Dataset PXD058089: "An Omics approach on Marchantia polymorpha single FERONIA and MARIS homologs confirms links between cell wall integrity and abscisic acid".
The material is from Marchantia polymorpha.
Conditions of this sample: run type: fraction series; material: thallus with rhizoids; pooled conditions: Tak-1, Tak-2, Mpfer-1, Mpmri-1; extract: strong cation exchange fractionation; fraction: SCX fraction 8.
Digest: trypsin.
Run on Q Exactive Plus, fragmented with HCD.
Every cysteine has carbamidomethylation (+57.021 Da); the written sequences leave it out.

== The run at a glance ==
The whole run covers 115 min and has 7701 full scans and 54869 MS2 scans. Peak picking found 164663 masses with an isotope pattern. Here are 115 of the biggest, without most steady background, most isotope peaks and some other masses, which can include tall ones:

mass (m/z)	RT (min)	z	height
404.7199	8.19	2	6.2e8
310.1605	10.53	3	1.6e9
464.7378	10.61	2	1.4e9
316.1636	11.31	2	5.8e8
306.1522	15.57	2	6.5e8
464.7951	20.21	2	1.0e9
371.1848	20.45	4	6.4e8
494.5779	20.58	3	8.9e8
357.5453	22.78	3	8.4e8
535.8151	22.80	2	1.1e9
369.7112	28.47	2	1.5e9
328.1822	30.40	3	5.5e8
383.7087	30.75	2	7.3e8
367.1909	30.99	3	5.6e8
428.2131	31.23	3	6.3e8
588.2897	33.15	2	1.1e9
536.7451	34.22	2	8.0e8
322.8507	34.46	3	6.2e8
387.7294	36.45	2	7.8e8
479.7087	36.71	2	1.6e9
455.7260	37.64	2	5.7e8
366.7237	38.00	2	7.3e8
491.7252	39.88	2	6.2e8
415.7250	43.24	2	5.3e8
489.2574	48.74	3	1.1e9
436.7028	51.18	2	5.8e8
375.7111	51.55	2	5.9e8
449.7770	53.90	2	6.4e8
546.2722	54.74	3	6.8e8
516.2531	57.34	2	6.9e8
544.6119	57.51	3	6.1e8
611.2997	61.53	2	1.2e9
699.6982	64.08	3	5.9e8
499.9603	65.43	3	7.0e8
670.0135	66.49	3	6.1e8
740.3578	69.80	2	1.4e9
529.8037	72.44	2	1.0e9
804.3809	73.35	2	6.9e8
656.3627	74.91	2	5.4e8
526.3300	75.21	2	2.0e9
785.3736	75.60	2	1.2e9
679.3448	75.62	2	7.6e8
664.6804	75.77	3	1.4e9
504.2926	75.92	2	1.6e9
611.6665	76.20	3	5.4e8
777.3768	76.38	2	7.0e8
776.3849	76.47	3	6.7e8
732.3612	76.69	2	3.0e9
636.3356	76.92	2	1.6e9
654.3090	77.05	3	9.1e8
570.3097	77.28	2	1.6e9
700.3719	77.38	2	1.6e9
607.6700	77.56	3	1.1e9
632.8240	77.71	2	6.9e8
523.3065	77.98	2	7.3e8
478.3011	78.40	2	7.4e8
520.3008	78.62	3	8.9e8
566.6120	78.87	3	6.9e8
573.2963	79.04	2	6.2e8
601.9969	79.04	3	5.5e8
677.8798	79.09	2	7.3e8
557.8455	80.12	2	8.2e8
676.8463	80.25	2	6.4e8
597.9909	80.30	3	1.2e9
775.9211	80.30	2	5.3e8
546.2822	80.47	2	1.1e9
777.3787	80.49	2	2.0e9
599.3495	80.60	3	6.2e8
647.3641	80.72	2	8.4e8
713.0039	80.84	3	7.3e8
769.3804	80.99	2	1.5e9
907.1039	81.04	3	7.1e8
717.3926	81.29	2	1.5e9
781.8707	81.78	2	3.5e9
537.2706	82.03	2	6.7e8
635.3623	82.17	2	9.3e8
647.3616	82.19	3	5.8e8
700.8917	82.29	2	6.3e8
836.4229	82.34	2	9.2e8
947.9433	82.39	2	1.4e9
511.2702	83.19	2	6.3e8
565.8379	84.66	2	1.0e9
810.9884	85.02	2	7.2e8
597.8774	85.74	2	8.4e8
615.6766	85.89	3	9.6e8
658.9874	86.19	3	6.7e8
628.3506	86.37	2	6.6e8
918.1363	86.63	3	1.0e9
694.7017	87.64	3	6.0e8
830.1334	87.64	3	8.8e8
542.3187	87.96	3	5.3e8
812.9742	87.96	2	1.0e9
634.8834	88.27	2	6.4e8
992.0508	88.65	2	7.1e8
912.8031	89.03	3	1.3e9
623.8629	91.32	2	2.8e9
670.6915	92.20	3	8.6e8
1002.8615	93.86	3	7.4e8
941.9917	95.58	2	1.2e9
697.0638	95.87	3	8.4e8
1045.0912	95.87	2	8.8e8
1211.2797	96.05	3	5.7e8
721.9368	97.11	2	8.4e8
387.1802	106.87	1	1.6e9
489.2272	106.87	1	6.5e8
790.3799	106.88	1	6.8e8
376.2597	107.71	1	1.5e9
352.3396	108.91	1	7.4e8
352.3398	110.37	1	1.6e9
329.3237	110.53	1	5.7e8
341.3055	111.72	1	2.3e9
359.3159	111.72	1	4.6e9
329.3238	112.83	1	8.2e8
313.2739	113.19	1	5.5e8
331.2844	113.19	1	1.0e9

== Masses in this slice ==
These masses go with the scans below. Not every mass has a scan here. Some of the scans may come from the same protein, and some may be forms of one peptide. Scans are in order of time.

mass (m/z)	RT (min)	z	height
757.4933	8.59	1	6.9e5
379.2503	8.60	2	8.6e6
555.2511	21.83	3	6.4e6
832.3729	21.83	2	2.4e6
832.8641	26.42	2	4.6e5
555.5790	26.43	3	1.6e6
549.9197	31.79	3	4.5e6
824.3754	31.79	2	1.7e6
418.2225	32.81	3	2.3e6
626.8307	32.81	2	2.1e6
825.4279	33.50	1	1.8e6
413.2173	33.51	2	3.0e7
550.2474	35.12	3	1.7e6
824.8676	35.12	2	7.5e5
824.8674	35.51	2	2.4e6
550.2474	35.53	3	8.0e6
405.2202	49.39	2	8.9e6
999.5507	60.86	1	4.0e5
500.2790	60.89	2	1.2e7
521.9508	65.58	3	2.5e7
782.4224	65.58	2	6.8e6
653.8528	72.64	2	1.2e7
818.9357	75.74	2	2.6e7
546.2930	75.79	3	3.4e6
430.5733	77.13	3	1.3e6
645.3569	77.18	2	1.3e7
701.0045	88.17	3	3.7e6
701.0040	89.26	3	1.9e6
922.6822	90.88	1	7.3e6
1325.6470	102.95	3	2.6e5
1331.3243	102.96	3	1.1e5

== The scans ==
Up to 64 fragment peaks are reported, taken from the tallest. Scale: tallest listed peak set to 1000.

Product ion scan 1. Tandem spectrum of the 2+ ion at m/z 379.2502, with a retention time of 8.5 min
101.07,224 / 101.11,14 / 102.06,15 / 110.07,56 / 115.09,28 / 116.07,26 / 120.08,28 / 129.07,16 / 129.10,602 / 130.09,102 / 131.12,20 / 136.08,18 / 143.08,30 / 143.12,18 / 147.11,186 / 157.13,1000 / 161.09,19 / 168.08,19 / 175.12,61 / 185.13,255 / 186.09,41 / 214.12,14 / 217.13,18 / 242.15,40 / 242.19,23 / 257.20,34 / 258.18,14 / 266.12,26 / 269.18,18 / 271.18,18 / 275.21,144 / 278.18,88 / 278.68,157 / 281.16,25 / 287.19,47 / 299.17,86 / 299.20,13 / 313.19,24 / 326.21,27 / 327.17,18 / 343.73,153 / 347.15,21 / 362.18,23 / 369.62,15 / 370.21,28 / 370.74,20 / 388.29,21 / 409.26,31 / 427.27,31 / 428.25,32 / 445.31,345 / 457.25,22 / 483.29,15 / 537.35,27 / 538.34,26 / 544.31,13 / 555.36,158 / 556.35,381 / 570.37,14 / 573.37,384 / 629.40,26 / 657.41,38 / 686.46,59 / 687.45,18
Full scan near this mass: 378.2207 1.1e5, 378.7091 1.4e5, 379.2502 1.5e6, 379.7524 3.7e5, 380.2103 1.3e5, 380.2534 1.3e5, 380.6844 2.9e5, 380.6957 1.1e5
What each peak is: 157.13: a2, 129.10: y1-H2O, 573.37: y5, 556.35: y5-NH3, 445.31: y4, 185.13: b2, 101.07: immonium Q, 147.11: y1, 278.68: y5-NH3++, 343.73: y6++, 275.21: y2, 130.09: y1-NH3, 299.17: internal-LQG, 686.46: y6, 287.19: y5++, 186.09: internal-QG, 242.15: internal-LQ, 257.20: y2-H2O, 427.27: internal-QGIK, 370.21: b4, 313.19: b3, 242.19: internal-IK, 388.29: y3, 370.74: p-NH3++, 483.29: b5, 258.18: y2-NH3, 101.11: immonium K, 299.20: internal-GIK
First choice: ALQGIKK (almost certain, 99%)

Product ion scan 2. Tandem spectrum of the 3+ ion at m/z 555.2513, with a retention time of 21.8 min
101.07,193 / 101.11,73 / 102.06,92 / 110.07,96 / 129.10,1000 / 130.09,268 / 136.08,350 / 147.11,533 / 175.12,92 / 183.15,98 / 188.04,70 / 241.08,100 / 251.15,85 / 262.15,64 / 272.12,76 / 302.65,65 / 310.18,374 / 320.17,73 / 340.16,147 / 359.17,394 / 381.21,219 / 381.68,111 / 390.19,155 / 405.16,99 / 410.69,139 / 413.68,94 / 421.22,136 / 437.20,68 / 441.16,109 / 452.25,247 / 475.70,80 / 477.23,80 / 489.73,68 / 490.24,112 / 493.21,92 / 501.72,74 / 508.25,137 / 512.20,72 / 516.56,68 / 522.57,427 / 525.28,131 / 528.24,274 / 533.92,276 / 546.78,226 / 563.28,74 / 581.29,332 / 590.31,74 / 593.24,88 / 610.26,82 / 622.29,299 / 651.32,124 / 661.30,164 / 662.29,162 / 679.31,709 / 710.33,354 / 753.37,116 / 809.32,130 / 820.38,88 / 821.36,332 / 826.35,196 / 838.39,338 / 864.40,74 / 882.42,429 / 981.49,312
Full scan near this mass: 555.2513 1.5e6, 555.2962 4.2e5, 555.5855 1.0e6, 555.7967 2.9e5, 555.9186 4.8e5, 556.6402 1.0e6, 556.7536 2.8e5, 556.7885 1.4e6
What each peak is: 129.10: y1-H2O, 679.31: b6, 147.11: y1, 310.18: y2, 710.33: y6, 136.08: immonium Y, 838.39: y7, 581.29: y5, 821.36: y7-NH3, 622.29: b5, 533.92: p-CH4SO+++, 130.09: y1-NH3, 452.25: y4, 381.21: y3, 826.35: b7, 101.07: immonium Q, 661.30: b6-H2O, 662.29: b6-NH3, 340.16: b6++, 410.69: y7-H2O++, 508.25: b4, 421.22: b3, 809.32: b7-NH3, 651.32: a6, 490.24: b4-H2O, 405.16: b7-NH3++, 413.68: b7++, 102.06: immonium E, 493.21: y8++, 820.38: y7-H2O, 272.12: internal-EAA, 563.28: y5-H2O, 101.11: immonium K, 320.17: b2, 302.65: b5-H2O++
First choice: RYTSNGM[Oxidation]QEEAAYK (almost certain, 99%)

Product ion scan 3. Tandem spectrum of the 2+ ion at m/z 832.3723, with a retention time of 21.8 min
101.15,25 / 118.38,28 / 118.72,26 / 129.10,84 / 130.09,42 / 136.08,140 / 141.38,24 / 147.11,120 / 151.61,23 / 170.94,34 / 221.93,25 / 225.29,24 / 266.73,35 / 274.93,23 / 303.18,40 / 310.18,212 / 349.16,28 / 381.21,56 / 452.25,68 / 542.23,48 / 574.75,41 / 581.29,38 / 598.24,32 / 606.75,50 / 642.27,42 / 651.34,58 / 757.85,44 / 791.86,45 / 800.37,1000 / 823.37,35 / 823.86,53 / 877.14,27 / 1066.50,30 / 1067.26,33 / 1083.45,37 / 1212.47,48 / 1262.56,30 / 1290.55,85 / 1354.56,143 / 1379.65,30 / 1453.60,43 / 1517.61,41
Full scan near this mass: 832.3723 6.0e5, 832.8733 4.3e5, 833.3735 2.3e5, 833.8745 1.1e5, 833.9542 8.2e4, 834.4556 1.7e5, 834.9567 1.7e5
Same neutral mass as scan 2, at another charge and at about the same time. The peaks in common include scan 2's y1, y2, y3, y4 and y5.
What each peak is: 800.37: p-CH4SO++, 310.18: y2, 1354.56: b12, 136.08: immonium Y, 147.11: y1, 129.10: y1-H2O, 452.25: y4, 381.21: y3, 823.86: p-NH3++, 606.75: b10++, 542.23: b9++, 642.27: b11++, 130.09: y1-NH3, 1517.61: b13, 581.29: y5, 1083.45: b9, 823.37: p-H2O++, 598.24: b10-NH3++
First choice: RYTSNGM[Oxidation]QEEAAYK (highly likely, 90%)

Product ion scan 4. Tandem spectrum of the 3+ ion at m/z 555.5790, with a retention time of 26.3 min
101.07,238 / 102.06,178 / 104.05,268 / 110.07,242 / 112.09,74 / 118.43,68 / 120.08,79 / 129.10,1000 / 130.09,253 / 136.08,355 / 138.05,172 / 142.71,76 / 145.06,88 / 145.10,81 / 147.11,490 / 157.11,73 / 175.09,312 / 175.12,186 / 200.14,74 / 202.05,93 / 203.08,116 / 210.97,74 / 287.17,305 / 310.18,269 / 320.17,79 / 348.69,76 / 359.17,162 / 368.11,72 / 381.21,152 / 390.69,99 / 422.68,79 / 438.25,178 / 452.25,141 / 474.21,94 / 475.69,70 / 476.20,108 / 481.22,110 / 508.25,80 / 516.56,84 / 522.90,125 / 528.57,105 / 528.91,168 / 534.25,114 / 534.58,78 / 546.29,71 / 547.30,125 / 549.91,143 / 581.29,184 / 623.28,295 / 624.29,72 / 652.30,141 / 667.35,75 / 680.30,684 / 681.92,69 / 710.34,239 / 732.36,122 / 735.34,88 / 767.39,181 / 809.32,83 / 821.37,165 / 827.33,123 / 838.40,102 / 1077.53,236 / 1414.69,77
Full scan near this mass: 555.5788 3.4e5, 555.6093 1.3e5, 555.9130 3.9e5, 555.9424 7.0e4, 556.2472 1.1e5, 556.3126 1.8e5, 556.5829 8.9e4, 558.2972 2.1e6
Compared with scan 2, the neutral mass is about 0.98 Da heavier. The peaks in common include scan 2's b4, y1, y2, y3, y4, y5, y6 and y7. Shifted by that mass: scan 2's b5 to 623.28, b6 to 680.30, b7 to 827.33.
What each peak is: 129.10: y1-H2O, 680.30: b6, 147.11: y1, 136.08: immonium Y, 623.28: b5, 310.18: y2, 104.05: immonium M, 130.09: y1-NH3, 710.34: y6, 101.07: immonium Q, 581.29: y5, 102.06: immonium E, 821.37: y7-NH3, 381.21: y3, 549.91: p-NH3+++, 452.25: y4, 652.30: a6, 827.33: b7, 838.40: y7, 809.32: b7-H2O, 508.25: b4, 320.17: b2, 112.09: immonium R-NH3
First choice: RYTSN[Deamidated]GM[Oxidation]QEEAAYK (almost certain, 99%)

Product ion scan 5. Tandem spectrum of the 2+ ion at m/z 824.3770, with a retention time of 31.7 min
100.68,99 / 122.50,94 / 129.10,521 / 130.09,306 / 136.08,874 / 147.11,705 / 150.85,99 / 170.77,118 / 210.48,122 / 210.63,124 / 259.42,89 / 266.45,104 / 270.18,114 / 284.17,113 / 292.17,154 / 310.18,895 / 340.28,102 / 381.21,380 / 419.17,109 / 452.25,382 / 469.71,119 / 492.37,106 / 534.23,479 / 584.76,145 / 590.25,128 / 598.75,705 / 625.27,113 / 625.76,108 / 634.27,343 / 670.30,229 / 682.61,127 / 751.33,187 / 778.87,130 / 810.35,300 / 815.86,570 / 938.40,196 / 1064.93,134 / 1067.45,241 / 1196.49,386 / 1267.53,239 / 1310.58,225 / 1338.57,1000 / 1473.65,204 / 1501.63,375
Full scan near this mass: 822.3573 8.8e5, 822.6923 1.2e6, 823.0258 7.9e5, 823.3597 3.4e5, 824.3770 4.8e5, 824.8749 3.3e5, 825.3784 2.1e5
Compared with scan 3, this peptide measures about 15.99 Da lighter. Shared peaks include that scan's y1, y2, y3 and y4. Moved by the same mass, divided by the ion's charge: that scan's b9 to 1067.45, b9++ to 534.23, b10++ to 598.75, b11++ to 634.27, b12 to 1338.57.
What each peak is: 1338.57: b12, 310.18: y2, 136.08: immonium Y, 147.11: y1, 598.75: b10++, 815.86: p-NH3++, 129.10: y1-H2O, 534.23: b9++, 1196.49: b10, 452.25: y4, 381.21: y3, 1501.63: b13, 634.27: b11++, 130.09: y1-NH3, 810.35: b7, 1067.45: b9, 1267.53: b11, 1310.58: y12-H2O, 1473.65: y13-H2O, 938.40: b8, 751.33: b13++, 292.17: y2-H2O, 590.25: b10-NH3++, 469.71: b8++, 625.27: b11-H2O++, 625.76: b11-NH3++
First choice: RYTSNGMQEEAAYK (almost certain, 99%)

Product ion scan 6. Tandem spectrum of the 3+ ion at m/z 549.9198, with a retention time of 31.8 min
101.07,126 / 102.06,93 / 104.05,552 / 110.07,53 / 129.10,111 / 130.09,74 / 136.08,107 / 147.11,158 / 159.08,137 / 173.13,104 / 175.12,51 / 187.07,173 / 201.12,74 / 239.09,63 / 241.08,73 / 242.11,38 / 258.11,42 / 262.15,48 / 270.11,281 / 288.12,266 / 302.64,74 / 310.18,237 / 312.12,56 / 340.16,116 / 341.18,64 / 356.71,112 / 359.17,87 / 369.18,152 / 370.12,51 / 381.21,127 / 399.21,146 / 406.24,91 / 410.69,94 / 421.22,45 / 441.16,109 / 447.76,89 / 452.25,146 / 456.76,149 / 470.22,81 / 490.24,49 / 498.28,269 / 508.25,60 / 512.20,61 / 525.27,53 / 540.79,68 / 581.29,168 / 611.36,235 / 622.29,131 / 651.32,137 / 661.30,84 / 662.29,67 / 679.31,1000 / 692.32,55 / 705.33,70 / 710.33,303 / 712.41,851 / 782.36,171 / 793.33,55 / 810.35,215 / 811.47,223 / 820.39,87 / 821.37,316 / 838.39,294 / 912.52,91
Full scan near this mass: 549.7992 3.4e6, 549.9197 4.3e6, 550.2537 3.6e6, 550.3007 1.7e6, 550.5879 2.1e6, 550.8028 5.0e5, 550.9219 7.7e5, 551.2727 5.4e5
Same neutral mass as scan 5, in a different charge state and at about the same time. Shared peaks include that scan's b7, y1, y2, y3 and y4.
What each peak is: 679.31: b6, 104.05: immonium M, 821.37: y7-NH3, 710.33: y6, 838.39: y7, 310.18: y2, 810.35: b7, 782.36: a7, 581.29: y5, 147.11: y1, 452.25: y4, 651.32: a6, 622.29: b5, 381.21: y3, 101.07: immonium Q, 340.16: b6++, 129.10: y1-H2O, 136.08: immonium Y, 410.69: y7-H2O++, 102.06: immonium E, 820.39: y7-H2O, 661.30: b6-H2O, 302.64: b5-H2O++, 130.09: y1-NH3, 662.29: b6-NH3, 508.25: b4, 793.33: b7-NH3, 490.24: b4-H2O, 421.22: b3, 258.11: internal-QE
First choice: RYTSNGMQEEAAYK (almost certain, 99%)
Another precursor seems to contribute: DATVTIVHSR, charge 2, m/z 549.80; its peaks: 175.12: y1, 187.07: b2, 262.15: y2, 288.12: b3, 399.21: y3, 498.28: y4, 611.36: y5, 712.41: y6, 811.47: y7, 912.52: y8

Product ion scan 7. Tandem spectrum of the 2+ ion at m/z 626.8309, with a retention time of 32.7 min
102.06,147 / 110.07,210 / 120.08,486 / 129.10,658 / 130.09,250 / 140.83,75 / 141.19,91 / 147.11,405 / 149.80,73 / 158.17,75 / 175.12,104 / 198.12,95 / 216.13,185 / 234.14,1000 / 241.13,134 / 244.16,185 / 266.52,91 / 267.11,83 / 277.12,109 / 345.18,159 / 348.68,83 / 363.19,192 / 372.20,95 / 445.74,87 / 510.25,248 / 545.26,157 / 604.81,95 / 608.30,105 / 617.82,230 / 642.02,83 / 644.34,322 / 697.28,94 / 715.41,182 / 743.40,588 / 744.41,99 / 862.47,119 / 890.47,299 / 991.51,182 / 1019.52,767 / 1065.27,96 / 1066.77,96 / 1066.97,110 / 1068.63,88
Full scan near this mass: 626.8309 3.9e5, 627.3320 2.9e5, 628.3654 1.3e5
What each peak is: 234.14: y2, 1019.52: b9, 129.10: y1-H2O, 743.40: b7, 120.08: immonium F, 147.11: y1, 644.34: b6, 890.47: b8, 130.09: y1-NH3, 510.25: y4, 617.82: p-H2O++, 363.19: y3, 216.13: y2-H2O, 991.51: a9, 715.41: a7, 345.18: y3-H2O, 545.26: b5, 102.06: immonium E, 241.13: b2-NH3, 277.12: internal-FE, 372.20: b7++, 445.74: b8++
First choice: TRGTEVVFESK (almost certain, 99%)

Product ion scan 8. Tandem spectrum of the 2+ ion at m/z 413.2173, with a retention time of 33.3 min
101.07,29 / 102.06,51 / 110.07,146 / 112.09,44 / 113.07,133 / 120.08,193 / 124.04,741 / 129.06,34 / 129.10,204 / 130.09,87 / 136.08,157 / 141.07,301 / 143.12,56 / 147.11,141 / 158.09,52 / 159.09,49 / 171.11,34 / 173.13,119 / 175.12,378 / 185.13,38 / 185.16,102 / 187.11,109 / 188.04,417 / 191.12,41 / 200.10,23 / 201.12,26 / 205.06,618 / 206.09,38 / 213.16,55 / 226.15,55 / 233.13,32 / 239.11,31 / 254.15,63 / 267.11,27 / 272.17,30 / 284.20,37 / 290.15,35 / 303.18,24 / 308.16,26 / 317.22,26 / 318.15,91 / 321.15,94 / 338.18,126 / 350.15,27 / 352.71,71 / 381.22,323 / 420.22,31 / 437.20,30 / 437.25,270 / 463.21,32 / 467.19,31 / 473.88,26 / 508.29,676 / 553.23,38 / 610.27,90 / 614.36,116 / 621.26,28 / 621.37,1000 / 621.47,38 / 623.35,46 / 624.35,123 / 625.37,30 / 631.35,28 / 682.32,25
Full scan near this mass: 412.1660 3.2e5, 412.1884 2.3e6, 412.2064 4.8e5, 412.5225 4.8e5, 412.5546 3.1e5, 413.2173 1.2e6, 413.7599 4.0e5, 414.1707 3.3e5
What each peak is: 621.37: y5, 508.29: y4, 205.06: b2, 175.12: y1, 381.22: p-CH4SO++, 141.07: b2-CH4SO, 437.25: y3, 136.08: immonium Y, 338.18: y2, 321.15: y2-NH3, 318.15: b3, 254.15: b3-CH4SO, 143.12: internal-AV-CO, 158.09: y1-NH3, 112.09: immonium R-NH3, 185.13: internal-LA, 284.20: internal-LAV, 290.15: a3, 171.11: internal-AV, 420.22: y3-NH3
First choice: GM[Oxidation]LAVYR (almost certain, 99%)

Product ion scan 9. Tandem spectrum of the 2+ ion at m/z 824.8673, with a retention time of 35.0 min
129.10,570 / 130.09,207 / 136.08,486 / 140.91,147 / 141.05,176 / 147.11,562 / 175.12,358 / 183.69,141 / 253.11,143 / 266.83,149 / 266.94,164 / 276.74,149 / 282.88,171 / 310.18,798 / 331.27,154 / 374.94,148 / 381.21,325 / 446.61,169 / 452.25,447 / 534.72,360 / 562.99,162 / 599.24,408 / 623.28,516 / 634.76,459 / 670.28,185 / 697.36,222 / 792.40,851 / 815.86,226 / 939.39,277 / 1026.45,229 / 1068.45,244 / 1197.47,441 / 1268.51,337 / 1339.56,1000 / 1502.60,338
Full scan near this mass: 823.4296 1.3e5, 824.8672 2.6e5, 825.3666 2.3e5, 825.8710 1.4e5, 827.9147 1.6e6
Relative to scan 5, the neutral mass is about 0.98 Da heavier. Recurring here: scan 5's y1, y2, y3 and y4. Moved by the same mass, divided by the ion's charge: scan 5's b8 to 939.39, b9 to 1068.45, b9++ to 534.72, b10 to 1197.47, b10++ to 599.24.
What each peak is: 1339.56: b12, 310.18: y2, 129.10: y1-H2O, 147.11: y1, 623.28: b5, 136.08: immonium Y, 634.76: b11++, 452.25: y4, 1197.47: b10, 599.24: b10++, 534.72: b9++, 1502.60: b13, 1268.51: b11, 381.21: y3, 939.39: b8, 1068.45: b9, 1026.45: y9, 815.86: p-H2O++, 130.09: y1-NH3, 670.28: b12++
First choice: RYTSN[Deamidated]GMQEEAAYK (almost certain, 98%)

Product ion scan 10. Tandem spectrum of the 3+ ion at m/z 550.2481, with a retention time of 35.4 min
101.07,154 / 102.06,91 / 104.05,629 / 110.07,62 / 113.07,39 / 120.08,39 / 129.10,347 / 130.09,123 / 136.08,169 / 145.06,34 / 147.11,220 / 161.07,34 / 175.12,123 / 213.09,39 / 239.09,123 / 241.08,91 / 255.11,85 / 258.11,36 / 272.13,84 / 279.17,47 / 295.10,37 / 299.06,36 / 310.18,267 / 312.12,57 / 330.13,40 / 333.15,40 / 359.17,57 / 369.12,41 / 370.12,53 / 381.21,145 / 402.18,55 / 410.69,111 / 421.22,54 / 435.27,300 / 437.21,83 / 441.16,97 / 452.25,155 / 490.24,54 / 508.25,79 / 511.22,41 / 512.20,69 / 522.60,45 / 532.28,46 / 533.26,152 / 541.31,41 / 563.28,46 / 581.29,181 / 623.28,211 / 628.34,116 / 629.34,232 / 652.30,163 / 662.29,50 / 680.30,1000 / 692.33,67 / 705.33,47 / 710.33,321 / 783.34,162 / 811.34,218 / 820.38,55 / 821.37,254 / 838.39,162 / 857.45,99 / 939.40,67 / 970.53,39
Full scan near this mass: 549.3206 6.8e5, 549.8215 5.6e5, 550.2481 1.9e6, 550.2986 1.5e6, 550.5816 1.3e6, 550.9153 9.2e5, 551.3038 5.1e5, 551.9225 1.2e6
Same neutral mass as scan 9, in a different charge state and at about the same time. Shared peaks include that scan's b5, b8, y1, y2, y3 and y4.
What each peak is: 680.30: b6, 104.05: immonium M, 129.10: y1-H2O, 710.33: y6, 310.18: y2, 821.37: y7-NH3, 147.11: y1, 811.34: b7, 623.28: b5, 581.29: y5, 136.08: immonium Y, 652.30: a6, 838.39: y7, 783.34: a7, 452.25: y4, 101.07: immonium Q, 381.21: y3, 130.09: y1-NH3, 410.69: y7-H2O++, 102.06: immonium E, 508.25: b4, 692.33: y6-H2O, 939.40: b8, 312.12: internal-EEA-H2O, 820.38: y7-H2O, 490.24: b4-H2O, 421.22: b3, 662.29: b6-H2O, 563.28: y5-H2O, 330.13: internal-EEA, 258.11: internal-QE
First choice: RYTSN[Deamidated]GMQEEAAYK (almost certain, 99%)

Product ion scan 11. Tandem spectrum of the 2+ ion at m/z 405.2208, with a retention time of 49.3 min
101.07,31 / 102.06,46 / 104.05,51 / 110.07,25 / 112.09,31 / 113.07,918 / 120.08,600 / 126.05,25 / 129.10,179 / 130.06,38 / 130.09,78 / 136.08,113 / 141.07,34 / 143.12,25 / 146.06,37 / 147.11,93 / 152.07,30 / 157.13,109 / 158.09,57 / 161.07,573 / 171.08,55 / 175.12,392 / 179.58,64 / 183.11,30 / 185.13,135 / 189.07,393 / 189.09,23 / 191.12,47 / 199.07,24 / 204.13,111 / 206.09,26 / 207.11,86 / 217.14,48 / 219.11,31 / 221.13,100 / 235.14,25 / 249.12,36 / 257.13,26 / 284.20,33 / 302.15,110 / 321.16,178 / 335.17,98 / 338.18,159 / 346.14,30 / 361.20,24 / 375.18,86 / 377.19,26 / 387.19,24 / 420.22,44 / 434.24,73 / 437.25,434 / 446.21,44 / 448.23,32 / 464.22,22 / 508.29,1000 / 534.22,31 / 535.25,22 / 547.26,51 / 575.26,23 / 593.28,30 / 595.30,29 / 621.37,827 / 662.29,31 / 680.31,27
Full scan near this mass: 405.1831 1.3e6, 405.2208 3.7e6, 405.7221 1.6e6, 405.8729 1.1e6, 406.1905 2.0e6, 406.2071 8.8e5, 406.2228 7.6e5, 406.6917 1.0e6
Relative to scan 8, the neutral mass is about 15.99 Da lighter. The peaks in common include that scan's y1, y2, y3, y4 and y5. Moved by the same mass: that scan's b2 to 189.07, b3 to 302.15.
What each peak is: 508.29: y4, 621.37: y5, 161.07: a2, 437.25: y3, 189.07: b2, 175.12: y1, 321.16: y2-NH3, 338.18: y2, 185.13: internal-LA, 136.08: immonium Y, 302.15: b3, 157.13: internal-LA-CO, 158.09: y1-NH3, 104.05: immonium M, 420.22: y3-NH3, 284.20: internal-LAV, 112.09: immonium R-NH3
First choice: GMLAVYR (almost certain, 99%)

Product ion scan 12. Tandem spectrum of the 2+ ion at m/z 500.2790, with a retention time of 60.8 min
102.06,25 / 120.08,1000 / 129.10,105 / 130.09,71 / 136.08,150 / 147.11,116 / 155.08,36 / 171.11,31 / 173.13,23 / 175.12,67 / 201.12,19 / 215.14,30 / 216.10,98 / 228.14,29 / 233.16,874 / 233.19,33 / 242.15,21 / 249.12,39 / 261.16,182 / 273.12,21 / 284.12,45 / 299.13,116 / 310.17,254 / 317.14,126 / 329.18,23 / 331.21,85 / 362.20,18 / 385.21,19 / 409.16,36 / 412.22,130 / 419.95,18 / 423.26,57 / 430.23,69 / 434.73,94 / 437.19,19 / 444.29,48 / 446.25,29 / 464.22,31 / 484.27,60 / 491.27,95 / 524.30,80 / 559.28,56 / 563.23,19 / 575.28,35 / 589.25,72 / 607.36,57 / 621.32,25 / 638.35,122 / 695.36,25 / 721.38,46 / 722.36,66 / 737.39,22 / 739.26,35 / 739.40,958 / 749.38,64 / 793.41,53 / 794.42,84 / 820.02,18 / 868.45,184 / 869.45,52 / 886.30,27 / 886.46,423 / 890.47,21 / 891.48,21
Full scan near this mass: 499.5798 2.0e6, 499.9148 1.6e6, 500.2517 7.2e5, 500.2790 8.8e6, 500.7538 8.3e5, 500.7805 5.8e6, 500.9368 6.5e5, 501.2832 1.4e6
What each peak is: 120.08: immonium F, 739.40: y6, 233.16: a2, 886.46: y7, 310.17: y2, 868.45: y7-H2O, 261.16: b2, 136.08: immonium Y, 317.14: internal-TNT, 638.35: y5, 147.11: y1, 299.13: internal-TNT-H2O, 129.10: y1-H2O, 216.10: internal-TN, 491.27: p-H2O++, 434.73: y7-H2O++, 524.30: y4, 130.09: y1-NH3, 430.23: internal-TNTL, 423.26: y3, 559.28: b5-H2O, 721.38: y6-H2O, 249.12: internal-FT, 464.22: internal-FTNT, 215.14: internal-TL, 621.32: y5-NH3, 329.18: internal-NTL, 362.20: b3
First choice: LFTNTLYK (almost certain, 99%)

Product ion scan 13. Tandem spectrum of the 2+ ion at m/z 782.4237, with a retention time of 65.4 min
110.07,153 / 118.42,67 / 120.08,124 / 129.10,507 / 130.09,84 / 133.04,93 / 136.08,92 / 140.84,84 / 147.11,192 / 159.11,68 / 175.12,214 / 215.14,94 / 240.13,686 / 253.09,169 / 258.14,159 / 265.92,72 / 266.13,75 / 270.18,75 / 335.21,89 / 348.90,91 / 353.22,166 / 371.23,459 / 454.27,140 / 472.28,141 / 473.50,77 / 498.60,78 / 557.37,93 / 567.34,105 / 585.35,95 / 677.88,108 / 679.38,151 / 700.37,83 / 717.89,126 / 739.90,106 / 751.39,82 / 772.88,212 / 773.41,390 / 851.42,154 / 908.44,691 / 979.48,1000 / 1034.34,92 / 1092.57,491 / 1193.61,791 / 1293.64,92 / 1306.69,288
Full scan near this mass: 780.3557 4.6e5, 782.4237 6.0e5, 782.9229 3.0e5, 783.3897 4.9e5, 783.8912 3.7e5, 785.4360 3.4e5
What each peak is: 979.48: y9, 1193.61: y11, 908.44: y8, 240.13: b2-H2O, 1092.57: y10, 371.23: b3, 773.41: p-H2O++, 1306.69: y12, 175.12: y1, 353.22: b3-H2O, 258.14: b2, 851.42: y7, 679.38: y5, 472.28: b4, 454.27: b4-H2O, 717.89: y13++, 567.34: b5-H2O, 585.35: b5, 215.14: internal-IT, 557.37: a5, 136.08: immonium Y
First choice: EKITLAGGDEYIVR (almost certain, 99%)

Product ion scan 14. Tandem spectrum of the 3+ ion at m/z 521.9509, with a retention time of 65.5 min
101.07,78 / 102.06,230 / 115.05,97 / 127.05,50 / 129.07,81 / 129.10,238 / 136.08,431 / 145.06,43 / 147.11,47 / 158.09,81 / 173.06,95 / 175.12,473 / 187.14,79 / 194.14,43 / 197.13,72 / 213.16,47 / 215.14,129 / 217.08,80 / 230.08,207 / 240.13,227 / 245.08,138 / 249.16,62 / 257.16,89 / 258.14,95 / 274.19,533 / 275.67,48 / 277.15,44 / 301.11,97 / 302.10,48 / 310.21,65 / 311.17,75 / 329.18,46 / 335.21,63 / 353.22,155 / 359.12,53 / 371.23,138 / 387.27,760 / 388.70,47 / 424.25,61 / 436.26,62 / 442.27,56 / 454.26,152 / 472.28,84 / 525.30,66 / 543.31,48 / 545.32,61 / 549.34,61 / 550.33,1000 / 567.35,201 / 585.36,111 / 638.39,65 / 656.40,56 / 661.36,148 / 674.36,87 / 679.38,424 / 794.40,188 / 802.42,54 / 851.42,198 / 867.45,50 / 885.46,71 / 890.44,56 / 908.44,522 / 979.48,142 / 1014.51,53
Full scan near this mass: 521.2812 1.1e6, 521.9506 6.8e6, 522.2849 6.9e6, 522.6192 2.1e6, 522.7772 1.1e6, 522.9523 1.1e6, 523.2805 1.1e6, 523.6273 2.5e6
Same neutral mass as scan 13, at another charge and at about the same time. Recurring here: scan 13's b3, b4, b5, y1, y5, y7, y8 and y9.
What each peak is: 550.33: y4, 387.27: y3, 274.19: y2, 908.44: y8, 175.12: y1, 136.08: immonium Y, 679.38: y5, 102.06: a1, 240.13: b2-H2O, 230.08: internal-GGD, 567.35: b5-H2O, 851.42: y7, 794.40: y6, 353.22: b3-H2O, 454.26: b4-H2O, 661.36: y5-H2O, 979.48: y9, 371.23: b3, 245.08: internal-DE, 215.14: internal-IT, 585.36: b5, 115.05: internal-GG, 301.11: internal-AGGD, 173.06: internal-GD, 258.14: b2, 257.16: y2-NH3, 472.28: b4, 158.09: y1-NH3, 129.07: internal-AG, 217.08: internal-DE-CO, 187.14: internal-IT-CO, 101.07: internal-AG-CO, 197.13: internal-IT-H2O, 885.46: b9, 638.39: b6-H2O, 249.16: internal-YI-CO, 890.44: y8-H2O, 656.40: b6, 359.12: internal-GGDE, 1014.51: b10, 867.45: b9-H2O, 275.67: y4++, 302.10: internal-GDE, 213.16: internal-IV, 388.70: y6-H2O++, 277.15: internal-YI, 145.06: internal-GD-CO, 194.14: y3++
First choice: EKITLAGGDEYIVR (almost certain, 99%)

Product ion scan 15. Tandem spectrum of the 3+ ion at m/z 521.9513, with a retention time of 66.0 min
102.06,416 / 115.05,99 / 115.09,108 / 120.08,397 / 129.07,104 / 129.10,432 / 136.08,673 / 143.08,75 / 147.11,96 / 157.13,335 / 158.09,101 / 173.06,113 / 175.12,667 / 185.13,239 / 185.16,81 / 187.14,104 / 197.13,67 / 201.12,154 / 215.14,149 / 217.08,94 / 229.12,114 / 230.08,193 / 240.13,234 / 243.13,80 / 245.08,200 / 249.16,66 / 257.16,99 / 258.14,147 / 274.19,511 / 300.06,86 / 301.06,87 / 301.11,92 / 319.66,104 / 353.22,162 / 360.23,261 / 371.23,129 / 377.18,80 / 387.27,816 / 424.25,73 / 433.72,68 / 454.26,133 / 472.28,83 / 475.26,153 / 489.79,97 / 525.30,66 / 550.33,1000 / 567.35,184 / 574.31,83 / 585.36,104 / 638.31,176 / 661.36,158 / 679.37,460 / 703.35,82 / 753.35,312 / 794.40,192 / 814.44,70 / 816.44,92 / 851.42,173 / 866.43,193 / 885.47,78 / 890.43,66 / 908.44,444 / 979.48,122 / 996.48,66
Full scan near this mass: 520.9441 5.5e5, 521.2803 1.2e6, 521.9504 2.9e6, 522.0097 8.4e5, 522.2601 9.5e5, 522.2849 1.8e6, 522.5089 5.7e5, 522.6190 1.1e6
The same neutral mass as scan 13, in a different charge state. The peaks in common include scan 13's b2, b3, b5, y1, y5, y7, y8 and y9.
What each peak is: 550.33: y4, 387.27: y3, 136.08: immonium Y, 175.12: y1, 274.19: y2, 679.37: y5, 908.44: y8, 102.06: a1, 157.13: internal-LA-CO, 185.13: internal-LA, 240.13: b2-H2O, 245.08: internal-DE, 230.08: internal-GGD, 794.40: y6, 567.35: b5-H2O, 851.42: y7, 353.22: b3-H2O, 661.36: y5-H2O, 215.14: internal-IT, 258.14: b2, 454.26: b4-H2O, 371.23: b3, 979.48: y9, 173.06: internal-GD, 187.14: internal-IT-CO, 585.36: b5, 129.07: internal-AG, 158.09: y1-NH3, 115.05: internal-GG, 257.16: y2-NH3, 217.08: internal-DE-CO, 301.11: internal-AGGD, 885.47: b9, 197.13: internal-IT-H2O, 890.43: y8-H2O
First choice: EKITLAGGDEYIVR (almost certain, 99%)

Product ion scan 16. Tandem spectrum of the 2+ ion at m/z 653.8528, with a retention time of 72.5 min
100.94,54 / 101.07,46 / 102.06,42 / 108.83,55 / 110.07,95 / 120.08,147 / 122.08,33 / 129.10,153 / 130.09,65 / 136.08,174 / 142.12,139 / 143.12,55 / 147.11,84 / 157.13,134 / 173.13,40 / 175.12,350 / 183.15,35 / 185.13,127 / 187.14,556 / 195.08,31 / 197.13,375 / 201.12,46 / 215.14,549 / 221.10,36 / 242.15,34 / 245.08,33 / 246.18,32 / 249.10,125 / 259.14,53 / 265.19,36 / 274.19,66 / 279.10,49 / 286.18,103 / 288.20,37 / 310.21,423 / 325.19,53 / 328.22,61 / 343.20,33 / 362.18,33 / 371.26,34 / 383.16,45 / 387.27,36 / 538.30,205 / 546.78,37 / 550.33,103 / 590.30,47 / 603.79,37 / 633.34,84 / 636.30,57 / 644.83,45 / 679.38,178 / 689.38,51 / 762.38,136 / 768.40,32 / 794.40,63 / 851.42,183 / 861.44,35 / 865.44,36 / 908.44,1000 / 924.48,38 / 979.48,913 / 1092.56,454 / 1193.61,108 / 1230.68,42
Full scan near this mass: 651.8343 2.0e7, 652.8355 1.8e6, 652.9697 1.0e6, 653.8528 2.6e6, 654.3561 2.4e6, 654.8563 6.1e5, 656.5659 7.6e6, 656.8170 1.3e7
Relative to scan 14, this peptide measures about 257.14 Da lighter. Shared peaks include that scan's y2, y3, y4, y5, y6, y7, y8 and y9. Shifted by that mass: that scan's b4 to 215.14 (b2 here), b5 to 328.22 (b3 here).
What each peak is: 908.44: y8, 979.48: y9, 187.14: a2, 215.14: b2, 1092.56: y10, 310.21: b3-H2O, 197.13: b2-H2O, 175.12: y1, 851.42: y7, 679.38: y5, 136.08: immonium Y, 157.13: internal-LA-CO, 185.13: internal-LA, 1193.61: y11, 550.33: y4, 286.18: internal-TLA, 274.19: y2, 794.40: y6, 328.22: b3, 102.06: immonium E, 546.78: y10++, 387.27: y3, 242.15: internal-LAG, 343.20: internal-TLAG, 245.08: internal-DE
First choice: ITLAGGDEYIVR (almost certain, 99%)

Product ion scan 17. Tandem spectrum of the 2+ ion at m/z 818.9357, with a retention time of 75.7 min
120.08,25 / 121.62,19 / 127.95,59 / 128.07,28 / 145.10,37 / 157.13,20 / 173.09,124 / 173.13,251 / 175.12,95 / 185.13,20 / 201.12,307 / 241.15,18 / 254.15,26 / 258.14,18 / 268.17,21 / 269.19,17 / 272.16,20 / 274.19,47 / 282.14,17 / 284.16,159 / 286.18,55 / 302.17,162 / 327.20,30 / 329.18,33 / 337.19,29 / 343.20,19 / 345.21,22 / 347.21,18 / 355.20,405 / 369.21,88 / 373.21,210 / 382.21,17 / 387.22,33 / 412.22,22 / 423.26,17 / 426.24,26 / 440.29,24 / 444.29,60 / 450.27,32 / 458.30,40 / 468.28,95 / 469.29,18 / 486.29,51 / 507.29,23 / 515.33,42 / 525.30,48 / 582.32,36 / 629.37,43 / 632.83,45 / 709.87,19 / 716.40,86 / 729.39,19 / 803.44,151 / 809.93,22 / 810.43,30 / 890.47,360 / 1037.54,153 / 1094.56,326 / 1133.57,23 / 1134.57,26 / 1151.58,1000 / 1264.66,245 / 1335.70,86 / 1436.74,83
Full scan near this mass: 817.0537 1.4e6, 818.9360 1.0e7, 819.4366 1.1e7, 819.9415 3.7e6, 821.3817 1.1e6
What each peak is: 1151.58: y12, 355.20: b4-H2O, 890.47: y9, 1094.56: y11, 201.12: b2, 173.13: a2, 1264.66: y13, 373.21: b4, 302.17: b3, 284.16: b3-H2O, 1037.54: y10, 803.44: y8, 173.09: internal-TA, 468.28: b5-H2O, 175.12: y1, 716.40: y7, 1335.70: y14, 1436.74: y15, 444.29: y4, 286.18: internal-TAL, 486.29: b5, 525.30: b6-H2O, 274.19: y2, 632.83: y13++, 629.37: y6, 515.33: y5, 458.30: a5, 145.10: internal-TA-CO, 582.32: b7-H2O, 810.43: p-H2O++ M+1, 1134.57: y12-H2O M+1, 254.15: internal-VTA-H2O, 120.08: immonium F, 1133.57: y12-H2O, 809.93: p-H2O++, 345.21: a4, 268.17: internal-TAL-H2O, 157.13: internal-AL-CO, 185.13: internal-AL, 272.16: internal-VTA, 729.39: b8-H2O, 343.20: internal-TALG, 709.87: y15-H2O++
First choice: TVTALGGFSSSNAGLVR (almost certain, 99%)

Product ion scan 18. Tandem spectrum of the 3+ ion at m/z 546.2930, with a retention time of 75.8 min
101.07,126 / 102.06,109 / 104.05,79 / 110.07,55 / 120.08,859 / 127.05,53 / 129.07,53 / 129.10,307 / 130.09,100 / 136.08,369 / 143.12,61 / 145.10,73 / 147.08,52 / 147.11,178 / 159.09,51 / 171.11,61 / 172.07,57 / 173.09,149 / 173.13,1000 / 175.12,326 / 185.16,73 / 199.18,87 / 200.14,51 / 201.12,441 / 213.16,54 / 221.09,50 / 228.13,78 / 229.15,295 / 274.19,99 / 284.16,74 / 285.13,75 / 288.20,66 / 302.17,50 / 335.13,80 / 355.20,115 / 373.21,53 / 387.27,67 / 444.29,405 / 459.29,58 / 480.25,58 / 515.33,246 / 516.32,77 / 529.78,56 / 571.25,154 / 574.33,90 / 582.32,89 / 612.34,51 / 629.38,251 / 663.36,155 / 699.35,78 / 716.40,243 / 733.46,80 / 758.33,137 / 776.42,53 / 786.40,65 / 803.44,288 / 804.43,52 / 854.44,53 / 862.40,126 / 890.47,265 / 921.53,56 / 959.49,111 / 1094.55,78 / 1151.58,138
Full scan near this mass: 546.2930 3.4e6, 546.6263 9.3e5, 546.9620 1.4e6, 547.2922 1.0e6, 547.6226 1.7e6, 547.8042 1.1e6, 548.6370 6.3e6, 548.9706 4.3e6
The same neutral mass as scan 17, in a different charge state and at about the same time. Recurring here: scan 17's y4, y5, y6, y7, y8, y9, y11 and y12.
What each peak is: 173.13: a2, 120.08: immonium F, 201.12: b2, 444.29: y4, 175.12: y1, 803.44: y8, 890.47: y9, 629.38: y6, 515.33: y5, 716.40: y7, 173.09: internal-TA, 1151.58: y12, 101.07: internal-AG-CO, 355.20: b4-H2O, 274.19: y2, 582.32: b7-H2O, 228.13: internal-LGG, 1094.55: y11, 284.16: b3-H2O, 185.16: internal-LV-CO, 145.10: internal-TA-CO, 387.27: y3, 786.40: y8-NH3, 171.11: internal-LG, 143.12: internal-LG-CO, 213.16: internal-LV, 129.07: internal-AG, 373.21: b4, 612.34: y6-NH3, 302.17: b3
First choice: TVTALGGFSSSNAGLVR (almost certain, 99%)

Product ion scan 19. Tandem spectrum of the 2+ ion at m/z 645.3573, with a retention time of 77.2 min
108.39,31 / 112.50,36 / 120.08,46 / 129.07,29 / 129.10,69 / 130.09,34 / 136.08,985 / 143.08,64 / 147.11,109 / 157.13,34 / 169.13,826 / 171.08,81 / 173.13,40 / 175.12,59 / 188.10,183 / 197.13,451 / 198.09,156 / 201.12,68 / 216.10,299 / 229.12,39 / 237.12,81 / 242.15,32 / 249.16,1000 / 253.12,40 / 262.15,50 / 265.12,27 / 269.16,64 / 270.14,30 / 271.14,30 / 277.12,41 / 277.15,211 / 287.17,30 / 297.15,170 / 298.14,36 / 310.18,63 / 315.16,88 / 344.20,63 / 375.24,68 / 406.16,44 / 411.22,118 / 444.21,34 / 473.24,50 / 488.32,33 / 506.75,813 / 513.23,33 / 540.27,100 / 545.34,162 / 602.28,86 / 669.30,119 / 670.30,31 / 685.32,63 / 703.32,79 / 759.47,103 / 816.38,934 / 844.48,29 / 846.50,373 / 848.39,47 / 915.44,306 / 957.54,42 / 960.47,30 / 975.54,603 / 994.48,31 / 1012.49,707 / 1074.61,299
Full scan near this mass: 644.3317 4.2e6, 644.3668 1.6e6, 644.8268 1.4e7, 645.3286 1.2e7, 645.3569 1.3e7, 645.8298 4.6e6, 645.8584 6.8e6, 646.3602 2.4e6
What each peak is: 975.54: y9, 846.50: y8, 216.10: b2, 1074.61: y10, 188.10: a2, 297.15: b3-H2O, 545.34: y5, 198.09: b2-H2O, 759.47: y7, 315.16: b3, 375.24: y3, 175.12: y1, 262.15: y2, 957.54: y9-H2O, 298.14: b3-NH3, 444.21: b4, 513.23: b5-H2O, 488.32: y4, 287.17: a3
First choice: NTVESITGIISR (almost certain, 99%)

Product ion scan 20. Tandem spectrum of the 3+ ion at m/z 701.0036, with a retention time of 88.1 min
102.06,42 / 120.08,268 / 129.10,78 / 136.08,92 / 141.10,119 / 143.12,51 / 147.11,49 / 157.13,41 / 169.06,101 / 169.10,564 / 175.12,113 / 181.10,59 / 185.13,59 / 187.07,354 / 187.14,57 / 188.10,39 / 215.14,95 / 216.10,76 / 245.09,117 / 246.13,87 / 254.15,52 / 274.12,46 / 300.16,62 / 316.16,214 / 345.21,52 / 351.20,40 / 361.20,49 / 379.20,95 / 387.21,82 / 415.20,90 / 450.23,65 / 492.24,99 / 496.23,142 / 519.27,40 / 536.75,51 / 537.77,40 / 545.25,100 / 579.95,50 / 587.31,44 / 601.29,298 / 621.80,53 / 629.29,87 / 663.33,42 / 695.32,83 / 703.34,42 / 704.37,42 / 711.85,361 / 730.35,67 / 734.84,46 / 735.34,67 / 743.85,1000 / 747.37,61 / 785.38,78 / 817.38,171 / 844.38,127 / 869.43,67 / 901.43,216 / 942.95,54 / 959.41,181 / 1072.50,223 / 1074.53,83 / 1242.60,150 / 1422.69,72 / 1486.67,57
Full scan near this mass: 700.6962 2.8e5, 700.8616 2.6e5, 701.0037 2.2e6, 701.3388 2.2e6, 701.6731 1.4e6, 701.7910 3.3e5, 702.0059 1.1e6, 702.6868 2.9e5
What each peak is: 743.85: y12++, 169.10: internal-PA, 711.85: y12-CH4SO++, 187.07: b2, 601.29: y15+++, 120.08: immonium F, 1072.50: y8, 901.43: y15++, 316.16: internal-PAF, 959.41: y7, 817.38: y13++, 1242.60: y10, 844.38: y6, 141.10: internal-PA-CO, 245.09: internal-PM[Oxidation], 175.12: y1, 169.06: b2-H2O, 492.24: y3, 379.20: b4-H2O, 415.20: internal-PM[Oxidation]GI, 629.29: y4, 695.32: y11++, 785.38: y13-CH4SO++, 216.10: internal-NT, 1422.69: y12-CH4SO, 869.43: y15-CH4SO++, 735.34: y12-NH3++, 450.23: b5-H2O, 300.16: b3, 621.80: y10++, 536.75: y8++, 361.20: y2, 734.84: y12-H2O++, 102.06: a1, 663.33: y11-CH4SO++, 188.10: internal-NT-CO
First choice: EGLPAFPM[Oxidation]GIIDNTHMWR (almost certain, 99%)

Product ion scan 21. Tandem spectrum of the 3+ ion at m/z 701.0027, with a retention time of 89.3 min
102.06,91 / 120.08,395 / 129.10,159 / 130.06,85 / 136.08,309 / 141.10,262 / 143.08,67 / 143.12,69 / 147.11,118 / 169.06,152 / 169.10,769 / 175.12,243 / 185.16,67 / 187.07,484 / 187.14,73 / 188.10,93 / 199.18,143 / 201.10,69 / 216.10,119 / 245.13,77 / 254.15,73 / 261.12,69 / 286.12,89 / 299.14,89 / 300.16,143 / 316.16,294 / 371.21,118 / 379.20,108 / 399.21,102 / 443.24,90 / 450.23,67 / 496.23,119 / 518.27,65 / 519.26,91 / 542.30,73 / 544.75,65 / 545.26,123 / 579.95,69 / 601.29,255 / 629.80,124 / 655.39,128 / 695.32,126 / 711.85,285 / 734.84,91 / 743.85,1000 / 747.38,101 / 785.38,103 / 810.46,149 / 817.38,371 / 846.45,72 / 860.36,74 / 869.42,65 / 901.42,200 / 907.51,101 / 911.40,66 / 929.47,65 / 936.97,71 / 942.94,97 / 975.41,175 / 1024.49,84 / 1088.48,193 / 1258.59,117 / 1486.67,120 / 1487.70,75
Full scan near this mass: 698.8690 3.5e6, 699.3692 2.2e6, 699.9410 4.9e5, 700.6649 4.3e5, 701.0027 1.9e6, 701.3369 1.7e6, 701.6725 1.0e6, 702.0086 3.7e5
Same precursor as scan 20. A modification may sit on another residue here, which would move the fragments between the two sites. The peaks in common include that scan's b2, b3, y1, y11++, y12++, y13++ and y15++.
What each peak is: 743.85: y12++, 169.10: internal-PA, 187.07: b2, 120.08: immonium F, 817.38: y13++, 316.16: internal-PAF, 711.85: y12-CH4SO++, 141.10: internal-PA-CO, 601.29: y9++, 175.12: y1, 901.42: y15++, 1088.48: y8, 975.41: y7, 169.06: b2-H2O, 300.16: b3, 695.32: y11++, 629.80: y10++, 1486.67: y12, 216.10: internal-NT, 1258.59: y10, 379.20: b4-H2O, 785.38: y13-CH4SO++, 399.21: internal-PMGI, 188.10: internal-NT-CO, 734.84: y12-H2O++, 102.06: a1, 286.12: internal-PMG, 1024.49: y8-CH4SO, 245.13: internal-FP, 860.36: y6, 450.23: b5-H2O, 911.40: y7-CH4SO, 544.75: y8++
First choice: EGLPAFPMGIIDNTHM[Oxidation]WR (almost certain, 99%)

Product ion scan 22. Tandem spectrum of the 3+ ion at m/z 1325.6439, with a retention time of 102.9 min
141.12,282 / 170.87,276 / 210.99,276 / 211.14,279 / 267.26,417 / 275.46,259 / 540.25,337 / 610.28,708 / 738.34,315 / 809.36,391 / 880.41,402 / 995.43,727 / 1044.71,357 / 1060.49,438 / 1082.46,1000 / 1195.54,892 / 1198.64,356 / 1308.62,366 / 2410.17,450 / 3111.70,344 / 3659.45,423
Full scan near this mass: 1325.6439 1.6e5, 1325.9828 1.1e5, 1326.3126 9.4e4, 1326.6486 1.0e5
What each peak is: 1082.46: y10, 1195.54: y11, 995.43: y9, 610.28: y5, 1060.49: b11-H2O, 880.41: y8, 809.36: y7, 1308.62: y12, 738.34: y6
First choice: AAGFTEETGTLGDVLETVSESDLVMLLISDAAQADNYK at M+1 (about even, 60%)

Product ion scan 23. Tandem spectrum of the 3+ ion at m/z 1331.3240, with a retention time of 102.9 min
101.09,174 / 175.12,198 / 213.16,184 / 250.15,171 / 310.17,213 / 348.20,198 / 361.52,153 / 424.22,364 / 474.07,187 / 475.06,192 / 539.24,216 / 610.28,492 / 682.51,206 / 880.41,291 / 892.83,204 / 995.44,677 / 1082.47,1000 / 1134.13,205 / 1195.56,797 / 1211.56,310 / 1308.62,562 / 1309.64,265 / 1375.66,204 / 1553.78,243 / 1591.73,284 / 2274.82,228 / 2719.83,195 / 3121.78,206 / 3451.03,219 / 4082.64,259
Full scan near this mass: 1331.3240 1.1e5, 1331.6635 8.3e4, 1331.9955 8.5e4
What each peak is: 1082.47: y10, 1195.56: y11, 995.44: y9, 1308.62: y12, 610.28: y5, 424.22: y3, 880.41: y8, 1591.73: b16, 539.24: y4, 310.17: y2, 213.16: internal-VL
First choice: AAGFTEETGTLGDVLETVSESDLVM[Oxidation]LLISDAAQADNYK at M+2 (about even, 60%)

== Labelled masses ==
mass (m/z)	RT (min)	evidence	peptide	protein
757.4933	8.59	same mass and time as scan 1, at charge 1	ALQGIKK	Ketol-acid reductoisomerase, chloroplastic (A0AAF6APK1)
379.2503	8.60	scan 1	ALQGIKK	Ketol-acid reductoisomerase, chloroplastic (A0AAF6APK1)
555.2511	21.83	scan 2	RYTSNGM[Oxidation]QEEAAYK	Ketol-acid reductoisomerase, chloroplastic (A0AAF6APK1)
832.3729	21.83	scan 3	RYTSNGM[Oxidation]QEEAAYK	Ketol-acid reductoisomerase, chloroplastic (A0AAF6APK1)
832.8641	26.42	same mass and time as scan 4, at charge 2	RYTSN[Deamidated]GM[Oxidation]QEEAAYK	Ketol-acid reductoisomerase, chloroplastic (A0AAF6APK1)
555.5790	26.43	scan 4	RYTSN[Deamidated]GM[Oxidation]QEEAAYK	Ketol-acid reductoisomerase, chloroplastic (A0AAF6APK1)
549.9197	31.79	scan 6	RYTSNGMQEEAAYK	Ketol-acid reductoisomerase, chloroplastic (A0AAF6APK1)
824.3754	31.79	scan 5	RYTSNGMQEEAAYK	Ketol-acid reductoisomerase, chloroplastic (A0AAF6APK1)
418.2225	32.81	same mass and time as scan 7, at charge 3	TRGTEVVFESK	Ketol-acid reductoisomerase, chloroplastic (A0AAF6APK1)
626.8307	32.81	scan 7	TRGTEVVFESK	Ketol-acid reductoisomerase, chloroplastic (A0AAF6APK1)
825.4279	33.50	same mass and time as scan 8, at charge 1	GM[Oxidation]LAVYR	Ketol-acid reductoisomerase, chloroplastic (A0AAF6APK1)
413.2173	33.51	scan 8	GM[Oxidation]LAVYR	Ketol-acid reductoisomerase, chloroplastic (A0AAF6APK1)
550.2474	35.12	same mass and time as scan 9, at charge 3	RYTSN[Deamidated]GMQEEAAYK	Ketol-acid reductoisomerase, chloroplastic (A0AAF6APK1)
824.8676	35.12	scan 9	RYTSN[Deamidated]GMQEEAAYK	Ketol-acid reductoisomerase, chloroplastic (A0AAF6APK1)
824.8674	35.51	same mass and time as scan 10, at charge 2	RYTSN[Deamidated]GMQEEAAYK	Ketol-acid reductoisomerase, chloroplastic (A0AAF6APK1)
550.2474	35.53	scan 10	RYTSN[Deamidated]GMQEEAAYK	Ketol-acid reductoisomerase, chloroplastic (A0AAF6APK1)
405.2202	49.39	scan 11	GMLAVYR	Ketol-acid reductoisomerase, chloroplastic (A0AAF6APK1)
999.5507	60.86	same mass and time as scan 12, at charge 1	LFTNTLYK	Germin-like protein (A0A176VGC2)
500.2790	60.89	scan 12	LFTNTLYK	Germin-like protein (A0A176VGC2)
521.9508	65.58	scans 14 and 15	EKITLAGGDEYIVR	Ketol-acid reductoisomerase, chloroplastic (A0AAF6APK1)
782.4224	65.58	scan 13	EKITLAGGDEYIVR	Ketol-acid reductoisomerase, chloroplastic (A0AAF6APK1)
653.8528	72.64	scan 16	ITLAGGDEYIVR	Ketol-acid reductoisomerase, chloroplastic (A0AAF6APK1)
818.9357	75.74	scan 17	TVTALGGFSSSNAGLVR	Germin-like protein (A0A176VGC2)
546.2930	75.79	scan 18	TVTALGGFSSSNAGLVR	Germin-like protein (A0A176VGC2)
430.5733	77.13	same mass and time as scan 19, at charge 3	NTVESITGIISR	Ketol-acid reductoisomerase, chloroplastic (A0AAF6APK1)
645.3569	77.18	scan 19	NTVESITGIISR	Ketol-acid reductoisomerase, chloroplastic (A0AAF6APK1)
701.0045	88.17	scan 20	EGLPAFPM[Oxidation]GIIDNTHMWR	Ketol-acid reductoisomerase, chloroplastic (A0AAF6APK1)
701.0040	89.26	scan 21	EGLPAFPMGIIDNTHM[Oxidation]WR	Ketol-acid reductoisomerase, chloroplastic (A0AAF6APK1)
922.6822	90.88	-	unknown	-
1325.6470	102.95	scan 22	AAGFTEETGTLGDVLETVSESDLVMLLISDAAQADNYK at M+1 (uncertain)	Ketol-acid reductoisomerase, chloroplastic (A0AAF6APK1), if the peptide is right
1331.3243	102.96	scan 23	AAGFTEETGTLGDVLETVSESDLVM[Oxidation]LLISDAAQADNYK at M+2 (uncertain)	Ketol-acid reductoisomerase, chloroplastic (A0AAF6APK1), if the peptide is right

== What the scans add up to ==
- Scans 1, 2, 3, 4, 5, 6, 7, 8, 9, 10, 11, 13, 14, 15, 16, 19, 20 and 21: 8 peptides of Ketol-acid reductoisomerase, chloroplastic (Mp_1g12950, A0AAF6APK1). These scans cover residues 82-92, 97-110, 122-128, 338-363, 369-375 and 427-444 of its 595 residues. Scans 22 and 23 may belong here too.
- Scans 12, 17 and 18: 2 peptides of Germin-like protein (AXG93_3248s1020, A0A176VGC2). These scans cover residues 156-163 and 185-201 of its 237 residues.